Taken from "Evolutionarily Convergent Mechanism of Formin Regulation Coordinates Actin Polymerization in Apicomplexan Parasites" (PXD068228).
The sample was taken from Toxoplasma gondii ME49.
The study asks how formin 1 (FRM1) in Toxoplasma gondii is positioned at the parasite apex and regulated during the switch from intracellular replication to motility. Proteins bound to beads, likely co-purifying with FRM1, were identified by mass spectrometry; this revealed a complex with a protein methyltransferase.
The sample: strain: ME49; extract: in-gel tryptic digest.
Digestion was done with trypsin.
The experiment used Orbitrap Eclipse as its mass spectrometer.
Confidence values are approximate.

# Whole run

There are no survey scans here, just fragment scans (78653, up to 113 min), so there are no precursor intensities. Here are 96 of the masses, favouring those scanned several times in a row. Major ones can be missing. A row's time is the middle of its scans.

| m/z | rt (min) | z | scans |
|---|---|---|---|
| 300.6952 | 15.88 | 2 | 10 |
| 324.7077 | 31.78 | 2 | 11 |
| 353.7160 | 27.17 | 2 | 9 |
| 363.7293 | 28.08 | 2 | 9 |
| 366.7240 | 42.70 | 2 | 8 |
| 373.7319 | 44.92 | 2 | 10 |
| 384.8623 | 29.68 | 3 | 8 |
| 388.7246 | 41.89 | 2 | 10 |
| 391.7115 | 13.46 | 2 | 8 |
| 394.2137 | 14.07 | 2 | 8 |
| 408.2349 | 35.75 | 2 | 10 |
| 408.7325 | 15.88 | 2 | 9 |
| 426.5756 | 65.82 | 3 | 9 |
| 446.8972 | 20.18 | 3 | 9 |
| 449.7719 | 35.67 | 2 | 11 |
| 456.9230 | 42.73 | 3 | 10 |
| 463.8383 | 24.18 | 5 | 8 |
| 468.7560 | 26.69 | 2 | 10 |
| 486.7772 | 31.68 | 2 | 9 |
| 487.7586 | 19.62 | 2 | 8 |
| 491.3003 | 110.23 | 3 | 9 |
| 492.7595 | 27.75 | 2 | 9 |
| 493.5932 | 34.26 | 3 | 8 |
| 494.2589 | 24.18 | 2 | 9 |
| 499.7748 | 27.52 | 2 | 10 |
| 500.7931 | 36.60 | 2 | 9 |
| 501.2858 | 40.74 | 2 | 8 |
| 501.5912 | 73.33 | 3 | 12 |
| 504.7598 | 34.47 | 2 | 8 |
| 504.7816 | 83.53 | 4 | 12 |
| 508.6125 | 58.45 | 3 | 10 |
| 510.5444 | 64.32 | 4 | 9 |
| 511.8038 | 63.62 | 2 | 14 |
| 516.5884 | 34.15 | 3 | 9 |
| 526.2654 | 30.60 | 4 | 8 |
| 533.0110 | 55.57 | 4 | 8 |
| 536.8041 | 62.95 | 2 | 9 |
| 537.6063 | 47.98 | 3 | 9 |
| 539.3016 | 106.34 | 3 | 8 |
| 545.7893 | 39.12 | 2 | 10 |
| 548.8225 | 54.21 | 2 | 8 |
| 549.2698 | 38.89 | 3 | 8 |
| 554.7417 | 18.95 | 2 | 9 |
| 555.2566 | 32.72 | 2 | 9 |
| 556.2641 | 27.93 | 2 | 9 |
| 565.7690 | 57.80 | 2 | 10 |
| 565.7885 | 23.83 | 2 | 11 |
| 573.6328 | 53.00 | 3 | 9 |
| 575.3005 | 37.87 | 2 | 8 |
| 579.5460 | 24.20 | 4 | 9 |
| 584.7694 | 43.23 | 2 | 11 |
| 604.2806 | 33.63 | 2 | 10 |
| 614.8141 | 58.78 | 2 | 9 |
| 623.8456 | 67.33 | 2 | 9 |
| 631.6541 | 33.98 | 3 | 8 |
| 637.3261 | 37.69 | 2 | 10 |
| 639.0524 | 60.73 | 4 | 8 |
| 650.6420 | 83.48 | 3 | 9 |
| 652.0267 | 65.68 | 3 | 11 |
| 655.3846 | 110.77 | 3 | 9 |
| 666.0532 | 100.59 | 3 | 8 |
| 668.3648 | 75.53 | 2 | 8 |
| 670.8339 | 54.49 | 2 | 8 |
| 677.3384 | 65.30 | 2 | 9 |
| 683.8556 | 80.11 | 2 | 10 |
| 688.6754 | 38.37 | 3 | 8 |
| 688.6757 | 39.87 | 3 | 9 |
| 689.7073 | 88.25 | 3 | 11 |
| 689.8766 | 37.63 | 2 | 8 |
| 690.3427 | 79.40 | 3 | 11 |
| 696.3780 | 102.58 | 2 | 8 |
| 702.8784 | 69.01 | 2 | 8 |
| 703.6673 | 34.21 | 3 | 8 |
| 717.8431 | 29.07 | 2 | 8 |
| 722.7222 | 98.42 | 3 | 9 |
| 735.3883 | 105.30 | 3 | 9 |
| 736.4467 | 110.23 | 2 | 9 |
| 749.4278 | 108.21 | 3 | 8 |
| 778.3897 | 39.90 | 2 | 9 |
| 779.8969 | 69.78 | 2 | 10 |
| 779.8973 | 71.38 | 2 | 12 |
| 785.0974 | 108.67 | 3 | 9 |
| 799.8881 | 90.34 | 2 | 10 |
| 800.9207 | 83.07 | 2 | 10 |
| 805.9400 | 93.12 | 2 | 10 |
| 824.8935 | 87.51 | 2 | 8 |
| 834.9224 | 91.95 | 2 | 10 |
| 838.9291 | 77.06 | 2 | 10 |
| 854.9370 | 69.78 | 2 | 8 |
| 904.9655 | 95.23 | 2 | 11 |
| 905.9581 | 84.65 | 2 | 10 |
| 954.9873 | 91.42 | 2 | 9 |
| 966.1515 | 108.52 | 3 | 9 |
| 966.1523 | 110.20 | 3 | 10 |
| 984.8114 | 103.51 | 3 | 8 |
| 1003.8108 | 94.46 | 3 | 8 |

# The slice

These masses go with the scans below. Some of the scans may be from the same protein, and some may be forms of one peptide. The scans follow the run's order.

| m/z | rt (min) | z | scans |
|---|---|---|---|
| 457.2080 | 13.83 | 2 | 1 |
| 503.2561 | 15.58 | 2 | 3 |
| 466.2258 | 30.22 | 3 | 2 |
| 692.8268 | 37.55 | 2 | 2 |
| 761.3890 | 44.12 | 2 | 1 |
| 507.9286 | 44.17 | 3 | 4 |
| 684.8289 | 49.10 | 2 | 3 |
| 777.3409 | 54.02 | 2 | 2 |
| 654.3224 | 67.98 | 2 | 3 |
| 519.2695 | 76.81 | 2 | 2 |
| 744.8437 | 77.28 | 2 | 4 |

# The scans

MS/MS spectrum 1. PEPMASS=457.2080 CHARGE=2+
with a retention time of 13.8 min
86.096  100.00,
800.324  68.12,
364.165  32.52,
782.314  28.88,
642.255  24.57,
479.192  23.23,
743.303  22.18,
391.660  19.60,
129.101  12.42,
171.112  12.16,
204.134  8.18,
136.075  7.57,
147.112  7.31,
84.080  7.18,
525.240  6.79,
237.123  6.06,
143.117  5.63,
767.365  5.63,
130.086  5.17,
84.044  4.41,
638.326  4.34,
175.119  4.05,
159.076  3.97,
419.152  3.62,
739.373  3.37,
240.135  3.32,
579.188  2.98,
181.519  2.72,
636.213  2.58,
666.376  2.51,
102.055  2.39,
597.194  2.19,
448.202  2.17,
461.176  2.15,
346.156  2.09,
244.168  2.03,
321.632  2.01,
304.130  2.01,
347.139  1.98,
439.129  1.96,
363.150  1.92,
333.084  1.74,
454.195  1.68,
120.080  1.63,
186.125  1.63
Likeliest peptide: IGTYDC[+57.0215]GK [99%]
Protein: Eukaryotic translation initiation factor 3 subunit I (TGME49_289830, A0A125YIM1)
Labelled peaks: 147.112 = y1 | 204.134 = y2 | 364.165 = y3 | 479.192 = y4 | 642.255 = y5 | 321.632 = y5(2+) | 743.303 = y6 | 800.324 = y7 | 171.112 = b2 | 129.101 = y1-H2O | 130.086 = y1-NH3 | 186.125 = y2-H2O | 346.156 = y3-H2O | 347.139 = y3-NH3 | 363.150 = y6-H2O(2+) | 782.314 = y7-H2O | 391.660 = y7-H2O(2+) | 143.117 = a2 | 244.168 = a3 | 448.202 = precursor-H2O(2+) | 159.076 = internal GT | 333.084 = internal DC[+57.0215]G | 439.129 = internal YDC[+57.0215] | 84.080 = imm. K-NH3 | 86.096 = imm. L/I | 136.075 = imm. Y

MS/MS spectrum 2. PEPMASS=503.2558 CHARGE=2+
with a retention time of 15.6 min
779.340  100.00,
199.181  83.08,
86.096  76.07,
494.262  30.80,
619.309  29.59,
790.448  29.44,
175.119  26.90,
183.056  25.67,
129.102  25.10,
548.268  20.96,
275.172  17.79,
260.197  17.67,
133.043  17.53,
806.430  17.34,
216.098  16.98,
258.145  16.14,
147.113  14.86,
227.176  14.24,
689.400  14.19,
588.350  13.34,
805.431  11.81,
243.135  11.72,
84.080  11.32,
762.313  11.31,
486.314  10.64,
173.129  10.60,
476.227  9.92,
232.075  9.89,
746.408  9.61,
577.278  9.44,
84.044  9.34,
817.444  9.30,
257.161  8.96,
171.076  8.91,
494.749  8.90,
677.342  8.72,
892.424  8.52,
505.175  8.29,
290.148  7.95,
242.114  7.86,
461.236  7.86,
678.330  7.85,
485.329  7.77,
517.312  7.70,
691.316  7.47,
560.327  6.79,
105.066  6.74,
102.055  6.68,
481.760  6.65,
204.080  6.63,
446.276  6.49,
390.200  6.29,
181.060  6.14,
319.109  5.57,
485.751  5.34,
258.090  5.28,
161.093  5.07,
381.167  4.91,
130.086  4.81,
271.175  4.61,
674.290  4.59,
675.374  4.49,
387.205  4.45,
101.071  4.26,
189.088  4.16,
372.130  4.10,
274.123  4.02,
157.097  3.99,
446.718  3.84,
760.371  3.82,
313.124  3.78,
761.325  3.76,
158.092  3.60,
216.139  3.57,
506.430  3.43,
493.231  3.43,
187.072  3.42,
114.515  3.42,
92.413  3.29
Likeliest peptide: LIC[+57.0215]ASADQK [99%]
Protein: Eukaryotic translation initiation factor 3 subunit I (TGME49_289830, A0A125YIM1)
Labelled peaks: 147.113 = y1 | 275.172 = y2 | 390.200 = y3 | 461.236 = y4 | 548.268 = y5 | 619.309 = y6 | 779.340 = y7 | 892.424 = y8 | 446.718 = y8(2+) | 227.176 = b2 | 387.205 = b3 | 129.102 = y1-H2O | 130.086 = y1-NH3 | 257.161 = y2-H2O | 258.145 = y2-NH3 | 761.325 = y7-H2O | 762.313 = y7-NH3 | 381.167 = y7-H2O(2+) | 199.181 = a2 | 494.749 = precursor-NH3(2+) | 187.072 = internal AD | 204.080 = internal C[+57.0215]A-CO | 232.075 = internal C[+57.0215]A | 274.123 = internal IC[+57.0215] | 319.109 = internal C[+57.0215]AS | 84.044 = imm. Q-NH3 | 84.080 = imm. K-NH3 | 86.096 = imm. L/I | 101.071 = imm. Q | 133.043 = imm. C(cam)

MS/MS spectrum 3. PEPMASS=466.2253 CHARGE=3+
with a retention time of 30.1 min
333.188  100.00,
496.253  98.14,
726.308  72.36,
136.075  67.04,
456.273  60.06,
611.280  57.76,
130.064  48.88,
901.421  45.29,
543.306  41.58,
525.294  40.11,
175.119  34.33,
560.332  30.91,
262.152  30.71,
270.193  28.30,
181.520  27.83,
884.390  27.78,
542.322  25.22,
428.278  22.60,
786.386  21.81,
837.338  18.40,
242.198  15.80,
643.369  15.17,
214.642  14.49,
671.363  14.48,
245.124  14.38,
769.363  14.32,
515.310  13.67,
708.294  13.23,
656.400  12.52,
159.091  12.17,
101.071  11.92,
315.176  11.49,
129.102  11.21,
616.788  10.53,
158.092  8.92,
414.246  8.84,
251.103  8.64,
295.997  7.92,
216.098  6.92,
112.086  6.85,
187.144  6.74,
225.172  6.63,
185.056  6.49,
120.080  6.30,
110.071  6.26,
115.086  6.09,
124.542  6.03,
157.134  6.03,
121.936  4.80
Likeliest peptide: RLWSQDDYASR [99%]
Protein: Eukaryotic translation initiation factor 3 subunit I (TGME49_289830, A0A125YIM1)
Labelled peaks: 175.119 = y1 | 262.152 = y2 | 333.188 = y3 | 496.253 = y4 | 611.280 = y5 | 726.308 = y6 | 270.193 = b2 | 456.273 = b3 | 543.306 = b4 | 671.363 = b5 | 786.386 = b6 | 901.421 = b7 | 158.092 = y1-NH3 | 245.124 = y2-NH3 | 315.176 = y3-H2O | 708.294 = y6-H2O | 837.338 = y7-NH3 | 525.294 = b4-H2O | 769.363 = b6-NH3 | 884.390 = b7-NH3 | 242.198 = a2 | 428.278 = a3 | 515.310 = a4 | 643.369 = a5 | 216.098 = internal SQ | 101.071 = imm. Q | 112.086 = imm. R-NH3 | 136.075 = imm. Y | 159.091 = imm. W

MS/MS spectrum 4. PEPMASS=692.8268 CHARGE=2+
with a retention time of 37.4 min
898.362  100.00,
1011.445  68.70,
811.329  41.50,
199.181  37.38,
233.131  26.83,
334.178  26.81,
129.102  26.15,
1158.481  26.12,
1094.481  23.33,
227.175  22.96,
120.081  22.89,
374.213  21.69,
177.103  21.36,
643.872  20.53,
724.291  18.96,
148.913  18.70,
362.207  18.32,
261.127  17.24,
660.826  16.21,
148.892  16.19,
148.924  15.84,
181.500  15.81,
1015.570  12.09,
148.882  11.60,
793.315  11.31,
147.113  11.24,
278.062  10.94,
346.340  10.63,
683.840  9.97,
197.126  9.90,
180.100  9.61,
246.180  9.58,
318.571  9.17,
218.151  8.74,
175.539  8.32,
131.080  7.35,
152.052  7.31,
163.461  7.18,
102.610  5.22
Likeliest peptide: LLM[+15.9949]LSSC[+57.0215]SDGSAK [99%]
Protein: Eukaryotic translation initiation factor 3 subunit I (TGME49_289830, A0A125YIM1)
Labelled peaks: 147.113 = y1 | 218.151 = y2 | 362.207 = y4 | 724.291 = y7 | 811.329 = y8 | 898.362 = y9 | 1011.445 = y10 | 1158.481 = y11 | 227.175 = b2 | 374.213 = b3 | 129.102 = y1-H2O | 793.315 = y8-H2O | 1094.481 = y11-CH4SO | 199.181 = a2 | 660.826 = precursor-CH4SO(2+) | 233.131 = internal LM[+15.9949]-CO | 261.127 = internal LM[+15.9949]

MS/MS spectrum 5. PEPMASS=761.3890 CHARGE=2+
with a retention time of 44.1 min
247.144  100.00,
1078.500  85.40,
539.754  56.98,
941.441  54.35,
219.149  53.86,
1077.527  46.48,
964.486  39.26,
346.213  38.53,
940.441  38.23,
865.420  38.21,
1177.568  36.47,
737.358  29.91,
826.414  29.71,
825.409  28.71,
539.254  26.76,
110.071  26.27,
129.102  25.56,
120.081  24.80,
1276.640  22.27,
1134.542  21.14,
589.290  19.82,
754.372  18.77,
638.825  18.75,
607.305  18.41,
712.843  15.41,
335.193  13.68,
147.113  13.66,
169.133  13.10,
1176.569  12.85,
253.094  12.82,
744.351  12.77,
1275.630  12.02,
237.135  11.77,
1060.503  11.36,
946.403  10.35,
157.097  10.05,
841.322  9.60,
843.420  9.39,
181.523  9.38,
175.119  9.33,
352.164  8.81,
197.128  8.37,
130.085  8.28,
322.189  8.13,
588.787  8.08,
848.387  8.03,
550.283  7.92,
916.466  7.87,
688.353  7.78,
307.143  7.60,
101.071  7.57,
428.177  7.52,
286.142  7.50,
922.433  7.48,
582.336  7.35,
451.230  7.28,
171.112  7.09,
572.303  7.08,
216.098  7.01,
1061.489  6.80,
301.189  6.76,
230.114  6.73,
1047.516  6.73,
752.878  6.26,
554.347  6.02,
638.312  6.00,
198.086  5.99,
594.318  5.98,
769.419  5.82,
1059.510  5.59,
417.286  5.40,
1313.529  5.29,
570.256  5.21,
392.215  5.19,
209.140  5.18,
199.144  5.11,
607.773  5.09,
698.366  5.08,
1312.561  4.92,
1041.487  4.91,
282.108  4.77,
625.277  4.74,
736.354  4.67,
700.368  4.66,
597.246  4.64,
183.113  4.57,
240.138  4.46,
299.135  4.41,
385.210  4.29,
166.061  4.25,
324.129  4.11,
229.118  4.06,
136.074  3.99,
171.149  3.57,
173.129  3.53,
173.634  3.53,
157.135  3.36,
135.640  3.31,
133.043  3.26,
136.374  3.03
Likeliest peptide: FVVVHDAFGSQSTK [99%]
Protein: Eukaryotic translation initiation factor 3 subunit I (TGME49_289830, A0A125YIM1)
Labelled peaks: 147.113 = y1 | 335.193 = y3 | 550.283 = y5 | 607.305 = y6 | 754.372 = y7 | 825.409 = y8 | 940.441 = y9 | 539.254 = y10(2+) | 1176.569 = y11 | 588.787 = y11(2+) | 1275.630 = y12 | 638.312 = y12(2+) | 247.144 = b2 | 346.213 = b3 | 582.336 = b5 | 129.102 = y1-H2O | 130.085 = y1-NH3 | 589.290 = y6-H2O | 736.354 = y7-H2O | 922.433 = y9-H2O | 219.149 = a2 | 554.347 = a5 | 752.878 = precursor-NH3(2+) | 324.129 = internal HDA | 352.164 = internal VHD | 451.230 = internal VVHD | 101.071 = imm. Q | 110.071 = imm. H | 120.081 = imm. F | 826.414 = y8+i

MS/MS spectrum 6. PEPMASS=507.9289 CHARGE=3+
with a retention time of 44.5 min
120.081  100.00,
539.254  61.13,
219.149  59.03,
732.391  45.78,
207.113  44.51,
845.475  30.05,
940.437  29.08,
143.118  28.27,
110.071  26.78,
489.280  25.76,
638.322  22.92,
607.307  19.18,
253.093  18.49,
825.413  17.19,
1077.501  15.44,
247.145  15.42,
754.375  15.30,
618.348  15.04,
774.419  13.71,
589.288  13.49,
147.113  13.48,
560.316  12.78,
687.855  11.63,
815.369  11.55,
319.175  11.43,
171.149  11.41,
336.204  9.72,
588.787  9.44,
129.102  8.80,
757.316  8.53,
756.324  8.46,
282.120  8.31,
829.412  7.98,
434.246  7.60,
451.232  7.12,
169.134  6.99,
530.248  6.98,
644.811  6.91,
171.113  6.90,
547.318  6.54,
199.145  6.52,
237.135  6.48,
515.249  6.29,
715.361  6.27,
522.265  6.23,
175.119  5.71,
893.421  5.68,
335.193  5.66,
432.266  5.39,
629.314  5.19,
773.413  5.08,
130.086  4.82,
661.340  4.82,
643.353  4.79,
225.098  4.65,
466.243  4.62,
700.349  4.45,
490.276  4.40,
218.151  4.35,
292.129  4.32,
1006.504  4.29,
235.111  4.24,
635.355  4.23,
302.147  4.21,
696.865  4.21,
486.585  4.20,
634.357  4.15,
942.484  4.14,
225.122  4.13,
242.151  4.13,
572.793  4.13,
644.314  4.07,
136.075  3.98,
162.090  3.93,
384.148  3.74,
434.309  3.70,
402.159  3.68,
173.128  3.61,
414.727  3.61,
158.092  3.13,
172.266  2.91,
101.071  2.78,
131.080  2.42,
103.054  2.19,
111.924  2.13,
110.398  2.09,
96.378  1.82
The same neutral mass as scan 5, at another charge and at about the same time. Shared peaks include that scan's y3, y6, y7, y8, y9, y10(2+), y11(2+) and y12(2+).
Likeliest peptide: FVVVHDAFGSQSTK [99%]
Protein: Eukaryotic translation initiation factor 3 subunit I (TGME49_289830, A0A125YIM1)
Labelled peaks: 147.113 = y1 | 335.193 = y3 | 607.307 = y6 | 754.375 = y7 | 825.413 = y8 | 940.437 = y9 | 1077.501 = y10 | 539.254 = y10(2+) | 588.787 = y11(2+) | 638.322 = y12(2+) | 687.855 = y13(2+) | 247.145 = b2 | 129.102 = y1-H2O | 130.086 = y1-NH3 | 589.288 = y6-H2O | 530.248 = y10-H2O(2+) | 629.314 = y12-H2O(2+) | 219.149 = a2 | 171.149 = internal VV-CO | 199.145 = internal VV | 225.098 = internal HD-CO | 237.135 = internal VH | 253.093 = internal HD | 292.129 = internal FGS | 336.204 = internal VVH | 451.232 = internal VVHD | 101.071 = imm. Q | 110.071 = imm. H | 120.081 = imm. F

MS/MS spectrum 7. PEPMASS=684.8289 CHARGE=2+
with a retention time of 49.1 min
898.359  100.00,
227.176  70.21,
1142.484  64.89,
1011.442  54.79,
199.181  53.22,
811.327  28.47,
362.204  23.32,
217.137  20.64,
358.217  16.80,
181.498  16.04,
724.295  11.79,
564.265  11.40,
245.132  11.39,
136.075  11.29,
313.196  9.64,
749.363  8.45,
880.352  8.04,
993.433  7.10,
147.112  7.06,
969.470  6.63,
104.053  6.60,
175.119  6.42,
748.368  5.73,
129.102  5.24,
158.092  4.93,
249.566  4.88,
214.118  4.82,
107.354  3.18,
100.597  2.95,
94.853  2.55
Compared with scan 4, the neutral mass is about 16.00 Da lighter. Recurring here: scan 4's b2, y1, y4, y7, y8, y9 and y10. Shifted by that mass: scan 4's b3 to 358.217, y11 to 1142.484.
Likeliest peptide: LLMLSSC[+57.0215]SDGSAK [99%]
Protein: Eukaryotic translation initiation factor 3 subunit I (TGME49_289830, A0A125YIM1)
Labelled peaks: 147.112 = y1 | 362.204 = y4 | 564.265 = y6 | 724.295 = y7 | 811.327 = y8 | 898.359 = y9 | 1011.442 = y10 | 1142.484 = y11 | 227.176 = b2 | 358.217 = b3 | 129.102 = y1-H2O | 880.352 = y9-H2O | 993.433 = y10-H2O | 199.181 = a2 | 217.137 = internal LM-CO | 245.132 = internal LM | 104.053 = imm. M

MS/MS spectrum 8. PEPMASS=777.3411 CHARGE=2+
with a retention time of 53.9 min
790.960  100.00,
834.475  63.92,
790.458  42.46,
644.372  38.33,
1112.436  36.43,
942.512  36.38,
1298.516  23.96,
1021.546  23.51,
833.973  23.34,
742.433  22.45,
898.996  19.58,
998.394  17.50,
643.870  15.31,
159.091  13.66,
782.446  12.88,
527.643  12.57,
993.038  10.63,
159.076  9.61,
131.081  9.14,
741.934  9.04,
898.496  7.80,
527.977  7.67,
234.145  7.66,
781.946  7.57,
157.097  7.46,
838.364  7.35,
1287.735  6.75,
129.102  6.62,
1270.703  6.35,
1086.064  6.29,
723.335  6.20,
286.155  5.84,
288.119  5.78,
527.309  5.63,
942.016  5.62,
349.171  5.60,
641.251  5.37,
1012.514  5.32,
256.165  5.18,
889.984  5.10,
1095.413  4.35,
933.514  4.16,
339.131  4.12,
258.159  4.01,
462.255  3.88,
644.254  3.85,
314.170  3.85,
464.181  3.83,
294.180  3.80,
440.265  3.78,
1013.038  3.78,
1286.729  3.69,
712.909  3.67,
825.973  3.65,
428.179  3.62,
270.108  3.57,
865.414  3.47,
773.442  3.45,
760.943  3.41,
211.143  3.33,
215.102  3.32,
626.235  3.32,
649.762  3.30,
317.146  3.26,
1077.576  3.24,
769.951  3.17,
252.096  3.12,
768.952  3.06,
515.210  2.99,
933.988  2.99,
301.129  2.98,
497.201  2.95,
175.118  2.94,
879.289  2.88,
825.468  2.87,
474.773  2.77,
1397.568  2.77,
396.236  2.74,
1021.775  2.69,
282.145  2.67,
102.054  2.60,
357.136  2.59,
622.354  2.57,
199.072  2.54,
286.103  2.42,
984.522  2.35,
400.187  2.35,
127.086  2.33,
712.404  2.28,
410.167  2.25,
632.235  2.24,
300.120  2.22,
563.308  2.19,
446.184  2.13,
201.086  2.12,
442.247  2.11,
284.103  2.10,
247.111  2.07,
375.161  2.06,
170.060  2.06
Likeliest peptide: GVVWNC[+57.0215]DC[+57.0215]TLDSK [99%]
Protein: Eukaryotic translation initiation factor 3 subunit I (TGME49_289830, A0A125YIM1)
Labelled peaks: 234.145 = y2 | 349.171 = y3 | 462.255 = y4 | 563.308 = y5 | 723.335 = y6 | 838.364 = y7 | 998.394 = y8 | 1112.436 = y9 | 1298.516 = y10 | 649.762 = y10(2+) | 1397.568 = y11 | 157.097 = b2 | 256.165 = b3 | 442.247 = b4 | 1095.413 = y9-NH3 | 641.251 = y10-NH3(2+) | 129.102 = a2 | 159.091 = imm. W

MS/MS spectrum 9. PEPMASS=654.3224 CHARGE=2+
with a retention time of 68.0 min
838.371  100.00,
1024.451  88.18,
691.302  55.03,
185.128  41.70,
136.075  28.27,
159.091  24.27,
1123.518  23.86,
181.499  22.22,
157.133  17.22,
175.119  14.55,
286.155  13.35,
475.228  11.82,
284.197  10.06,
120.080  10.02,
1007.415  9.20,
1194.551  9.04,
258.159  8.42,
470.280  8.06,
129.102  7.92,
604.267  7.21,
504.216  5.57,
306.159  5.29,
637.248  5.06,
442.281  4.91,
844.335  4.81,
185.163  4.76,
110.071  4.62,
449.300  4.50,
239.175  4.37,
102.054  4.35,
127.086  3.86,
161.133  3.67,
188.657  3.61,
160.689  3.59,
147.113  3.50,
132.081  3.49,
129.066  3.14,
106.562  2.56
Likeliest peptide: LAVWFSENGER [99%]
Protein: Eukaryotic translation initiation factor 3 subunit I (TGME49_289830, A0A125YIM1)
Labelled peaks: 175.119 = y1 | 475.228 = y4 | 604.267 = y5 | 691.302 = y6 | 838.371 = y7 | 1024.451 = y8 | 1123.518 = y9 | 1194.551 = y10 | 185.128 = b2 | 284.197 = b3 | 470.280 = b4 | 286.155 = y2-H2O | 1007.415 = y8-NH3 | 504.216 = y8-NH3(2+) | 157.133 = a2 | 442.281 = a4 | 102.054 = imm. E | 120.080 = imm. F | 159.091 = imm. W

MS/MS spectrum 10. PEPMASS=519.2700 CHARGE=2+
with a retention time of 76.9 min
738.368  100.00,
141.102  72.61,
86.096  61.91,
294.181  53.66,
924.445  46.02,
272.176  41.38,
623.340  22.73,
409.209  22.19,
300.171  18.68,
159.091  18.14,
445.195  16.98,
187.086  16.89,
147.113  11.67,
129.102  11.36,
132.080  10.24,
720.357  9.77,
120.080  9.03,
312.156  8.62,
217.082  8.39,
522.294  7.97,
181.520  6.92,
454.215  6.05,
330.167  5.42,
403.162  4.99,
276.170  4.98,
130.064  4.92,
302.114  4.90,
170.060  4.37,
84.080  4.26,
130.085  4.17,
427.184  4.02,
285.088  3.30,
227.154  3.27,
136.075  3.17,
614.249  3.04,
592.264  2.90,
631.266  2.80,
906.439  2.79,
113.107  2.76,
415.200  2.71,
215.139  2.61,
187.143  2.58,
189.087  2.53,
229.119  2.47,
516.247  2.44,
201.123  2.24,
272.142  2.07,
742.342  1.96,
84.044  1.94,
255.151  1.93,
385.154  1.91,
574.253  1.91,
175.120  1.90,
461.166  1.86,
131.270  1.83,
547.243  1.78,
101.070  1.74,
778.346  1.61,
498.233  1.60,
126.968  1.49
Likeliest peptide: LWDTIDFK [99%]
Protein: Eukaryotic translation initiation factor 3 subunit I (TGME49_289830, A0A125YIM1)
Labelled peaks: 147.113 = y1 | 294.181 = y2 | 409.209 = y3 | 522.294 = y4 | 623.340 = y5 | 738.368 = y6 | 924.445 = y7 | 300.171 = b2 | 415.200 = b3 | 516.247 = b4 | 129.102 = y1-H2O | 130.085 = y1-NH3 | 276.170 = y2-H2O | 720.357 = y6-H2O | 906.439 = y7-H2O | 454.215 = y7-NH3(2+) | 498.233 = b4-H2O | 272.176 = a2 | 187.143 = internal TI-CO | 189.087 = internal DT-CO | 201.123 = internal ID-CO | 215.139 = internal TI | 217.082 = internal DT | 229.119 = internal ID | 302.114 = internal WD | 312.156 = internal DTI-H2O | 330.167 = internal DTI | 385.154 = internal WDT-H2O | 403.162 = internal WDT | 445.195 = internal DTID | 84.080 = imm. K-NH3 | 86.096 = imm. L/I | 120.080 = imm. F | 159.091 = imm. W

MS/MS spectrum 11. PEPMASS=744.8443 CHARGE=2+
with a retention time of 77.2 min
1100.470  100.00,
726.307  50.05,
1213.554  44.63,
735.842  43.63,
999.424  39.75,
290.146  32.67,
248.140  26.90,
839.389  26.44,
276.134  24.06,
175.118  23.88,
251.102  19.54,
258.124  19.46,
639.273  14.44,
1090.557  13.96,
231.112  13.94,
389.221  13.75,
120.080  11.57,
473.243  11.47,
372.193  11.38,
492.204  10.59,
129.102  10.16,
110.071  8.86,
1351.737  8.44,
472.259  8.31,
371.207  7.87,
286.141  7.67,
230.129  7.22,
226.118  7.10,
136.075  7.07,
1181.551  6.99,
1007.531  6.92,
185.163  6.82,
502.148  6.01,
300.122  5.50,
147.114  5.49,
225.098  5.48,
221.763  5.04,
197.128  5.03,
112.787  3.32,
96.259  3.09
Likeliest peptide: QFITC[+57.0215]LSFSDDR [99%]
Protein: Eukaryotic translation initiation factor 3 subunit I (TGME49_289830, A0A125YIM1)
Labelled peaks: 175.118 = y1 | 290.146 = y2 | 492.204 = y4 | 639.273 = y5 | 726.307 = y6 | 839.389 = y7 | 999.424 = y8 | 1100.470 = y9 | 1213.554 = y10 | 276.134 = b2 | 389.221 = b3 | 258.124 = b2-H2O | 371.207 = b3-H2O | 372.193 = b3-NH3 | 472.259 = b4-H2O | 473.243 = b4-NH3 | 248.140 = a2 | 735.842 = precursor-H2O(2+) | 120.080 = imm. F

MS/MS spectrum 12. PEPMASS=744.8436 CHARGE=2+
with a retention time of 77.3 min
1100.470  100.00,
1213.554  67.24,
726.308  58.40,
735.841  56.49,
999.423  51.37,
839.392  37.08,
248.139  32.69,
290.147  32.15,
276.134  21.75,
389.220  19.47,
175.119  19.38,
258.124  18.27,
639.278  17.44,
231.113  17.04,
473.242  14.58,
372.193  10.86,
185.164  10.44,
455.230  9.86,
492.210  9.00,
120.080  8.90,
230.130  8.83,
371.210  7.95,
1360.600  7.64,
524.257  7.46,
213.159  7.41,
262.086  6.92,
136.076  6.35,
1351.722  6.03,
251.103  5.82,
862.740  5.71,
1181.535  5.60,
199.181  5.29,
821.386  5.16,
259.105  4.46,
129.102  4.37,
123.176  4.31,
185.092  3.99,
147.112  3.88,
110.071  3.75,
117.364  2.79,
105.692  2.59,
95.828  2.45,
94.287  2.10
Same precursor as scan 11 and at about the same time. The peaks in common include scan 11's y2, y4, y5, y6, y7, y8, y9 and y10.
Likeliest peptide: QFITC[+57.0215]LSFSDDR [99%]
Protein: Eukaryotic translation initiation factor 3 subunit I (TGME49_289830, A0A125YIM1)
Labelled peaks: 175.119 = y1 | 290.147 = y2 | 492.210 = y4 | 639.278 = y5 | 726.308 = y6 | 839.392 = y7 | 999.423 = y8 | 1100.470 = y9 | 1213.554 = y10 | 276.134 = b2 | 389.220 = b3 | 821.386 = y7-H2O | 258.124 = b2-H2O | 259.105 = b2-NH3 | 371.210 = b3-H2O | 372.193 = b3-NH3 | 473.242 = b4-NH3 | 1181.535 = b10-H2O | 248.139 = a2 | 735.841 = precursor-H2O(2+) | 262.086 = internal TC[+57.0215] | 120.080 = imm. F

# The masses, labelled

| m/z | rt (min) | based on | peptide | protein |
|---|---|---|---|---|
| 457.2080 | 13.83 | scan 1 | IGTYDC[+57.0215]GK | Eukaryotic translation initiation factor 3 subunit I (A0A125YIM1) |
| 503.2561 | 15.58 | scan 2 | LIC[+57.0215]ASADQK | Eukaryotic translation initiation factor 3 subunit I (A0A125YIM1) |
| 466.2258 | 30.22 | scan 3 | RLWSQDDYASR | Eukaryotic translation initiation factor 3 subunit I (A0A125YIM1) |
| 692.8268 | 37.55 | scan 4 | LLM[+15.9949]LSSC[+57.0215]SDGSAK | Eukaryotic translation initiation factor 3 subunit I (A0A125YIM1) |
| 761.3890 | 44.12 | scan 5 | FVVVHDAFGSQSTK | Eukaryotic translation initiation factor 3 subunit I (A0A125YIM1) |
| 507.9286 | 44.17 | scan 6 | FVVVHDAFGSQSTK | Eukaryotic translation initiation factor 3 subunit I (A0A125YIM1) |
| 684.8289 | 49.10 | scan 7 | LLMLSSC[+57.0215]SDGSAK | Eukaryotic translation initiation factor 3 subunit I (A0A125YIM1) |
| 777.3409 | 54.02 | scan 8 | GVVWNC[+57.0215]DC[+57.0215]TLDSK | Eukaryotic translation initiation factor 3 subunit I (A0A125YIM1) |
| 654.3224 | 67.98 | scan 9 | LAVWFSENGER | Eukaryotic translation initiation factor 3 subunit I (A0A125YIM1) |
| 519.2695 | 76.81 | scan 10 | LWDTIDFK | Eukaryotic translation initiation factor 3 subunit I (A0A125YIM1) |
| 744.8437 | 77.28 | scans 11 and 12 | QFITC[+57.0215]LSFSDDR | Eukaryotic translation initiation factor 3 subunit I (A0A125YIM1) |

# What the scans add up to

- Scans 1, 2, 3, 4, 5, 6, 7, 8, 9, 10, 11 and 12: 9 peptides of Eukaryotic translation initiation factor 3 subunit I (TGME49_289830, A0A125YIM1). These scans cover residues 34-65, 67-75, 111-124, 140-150 and 191-223 of its 335 residues.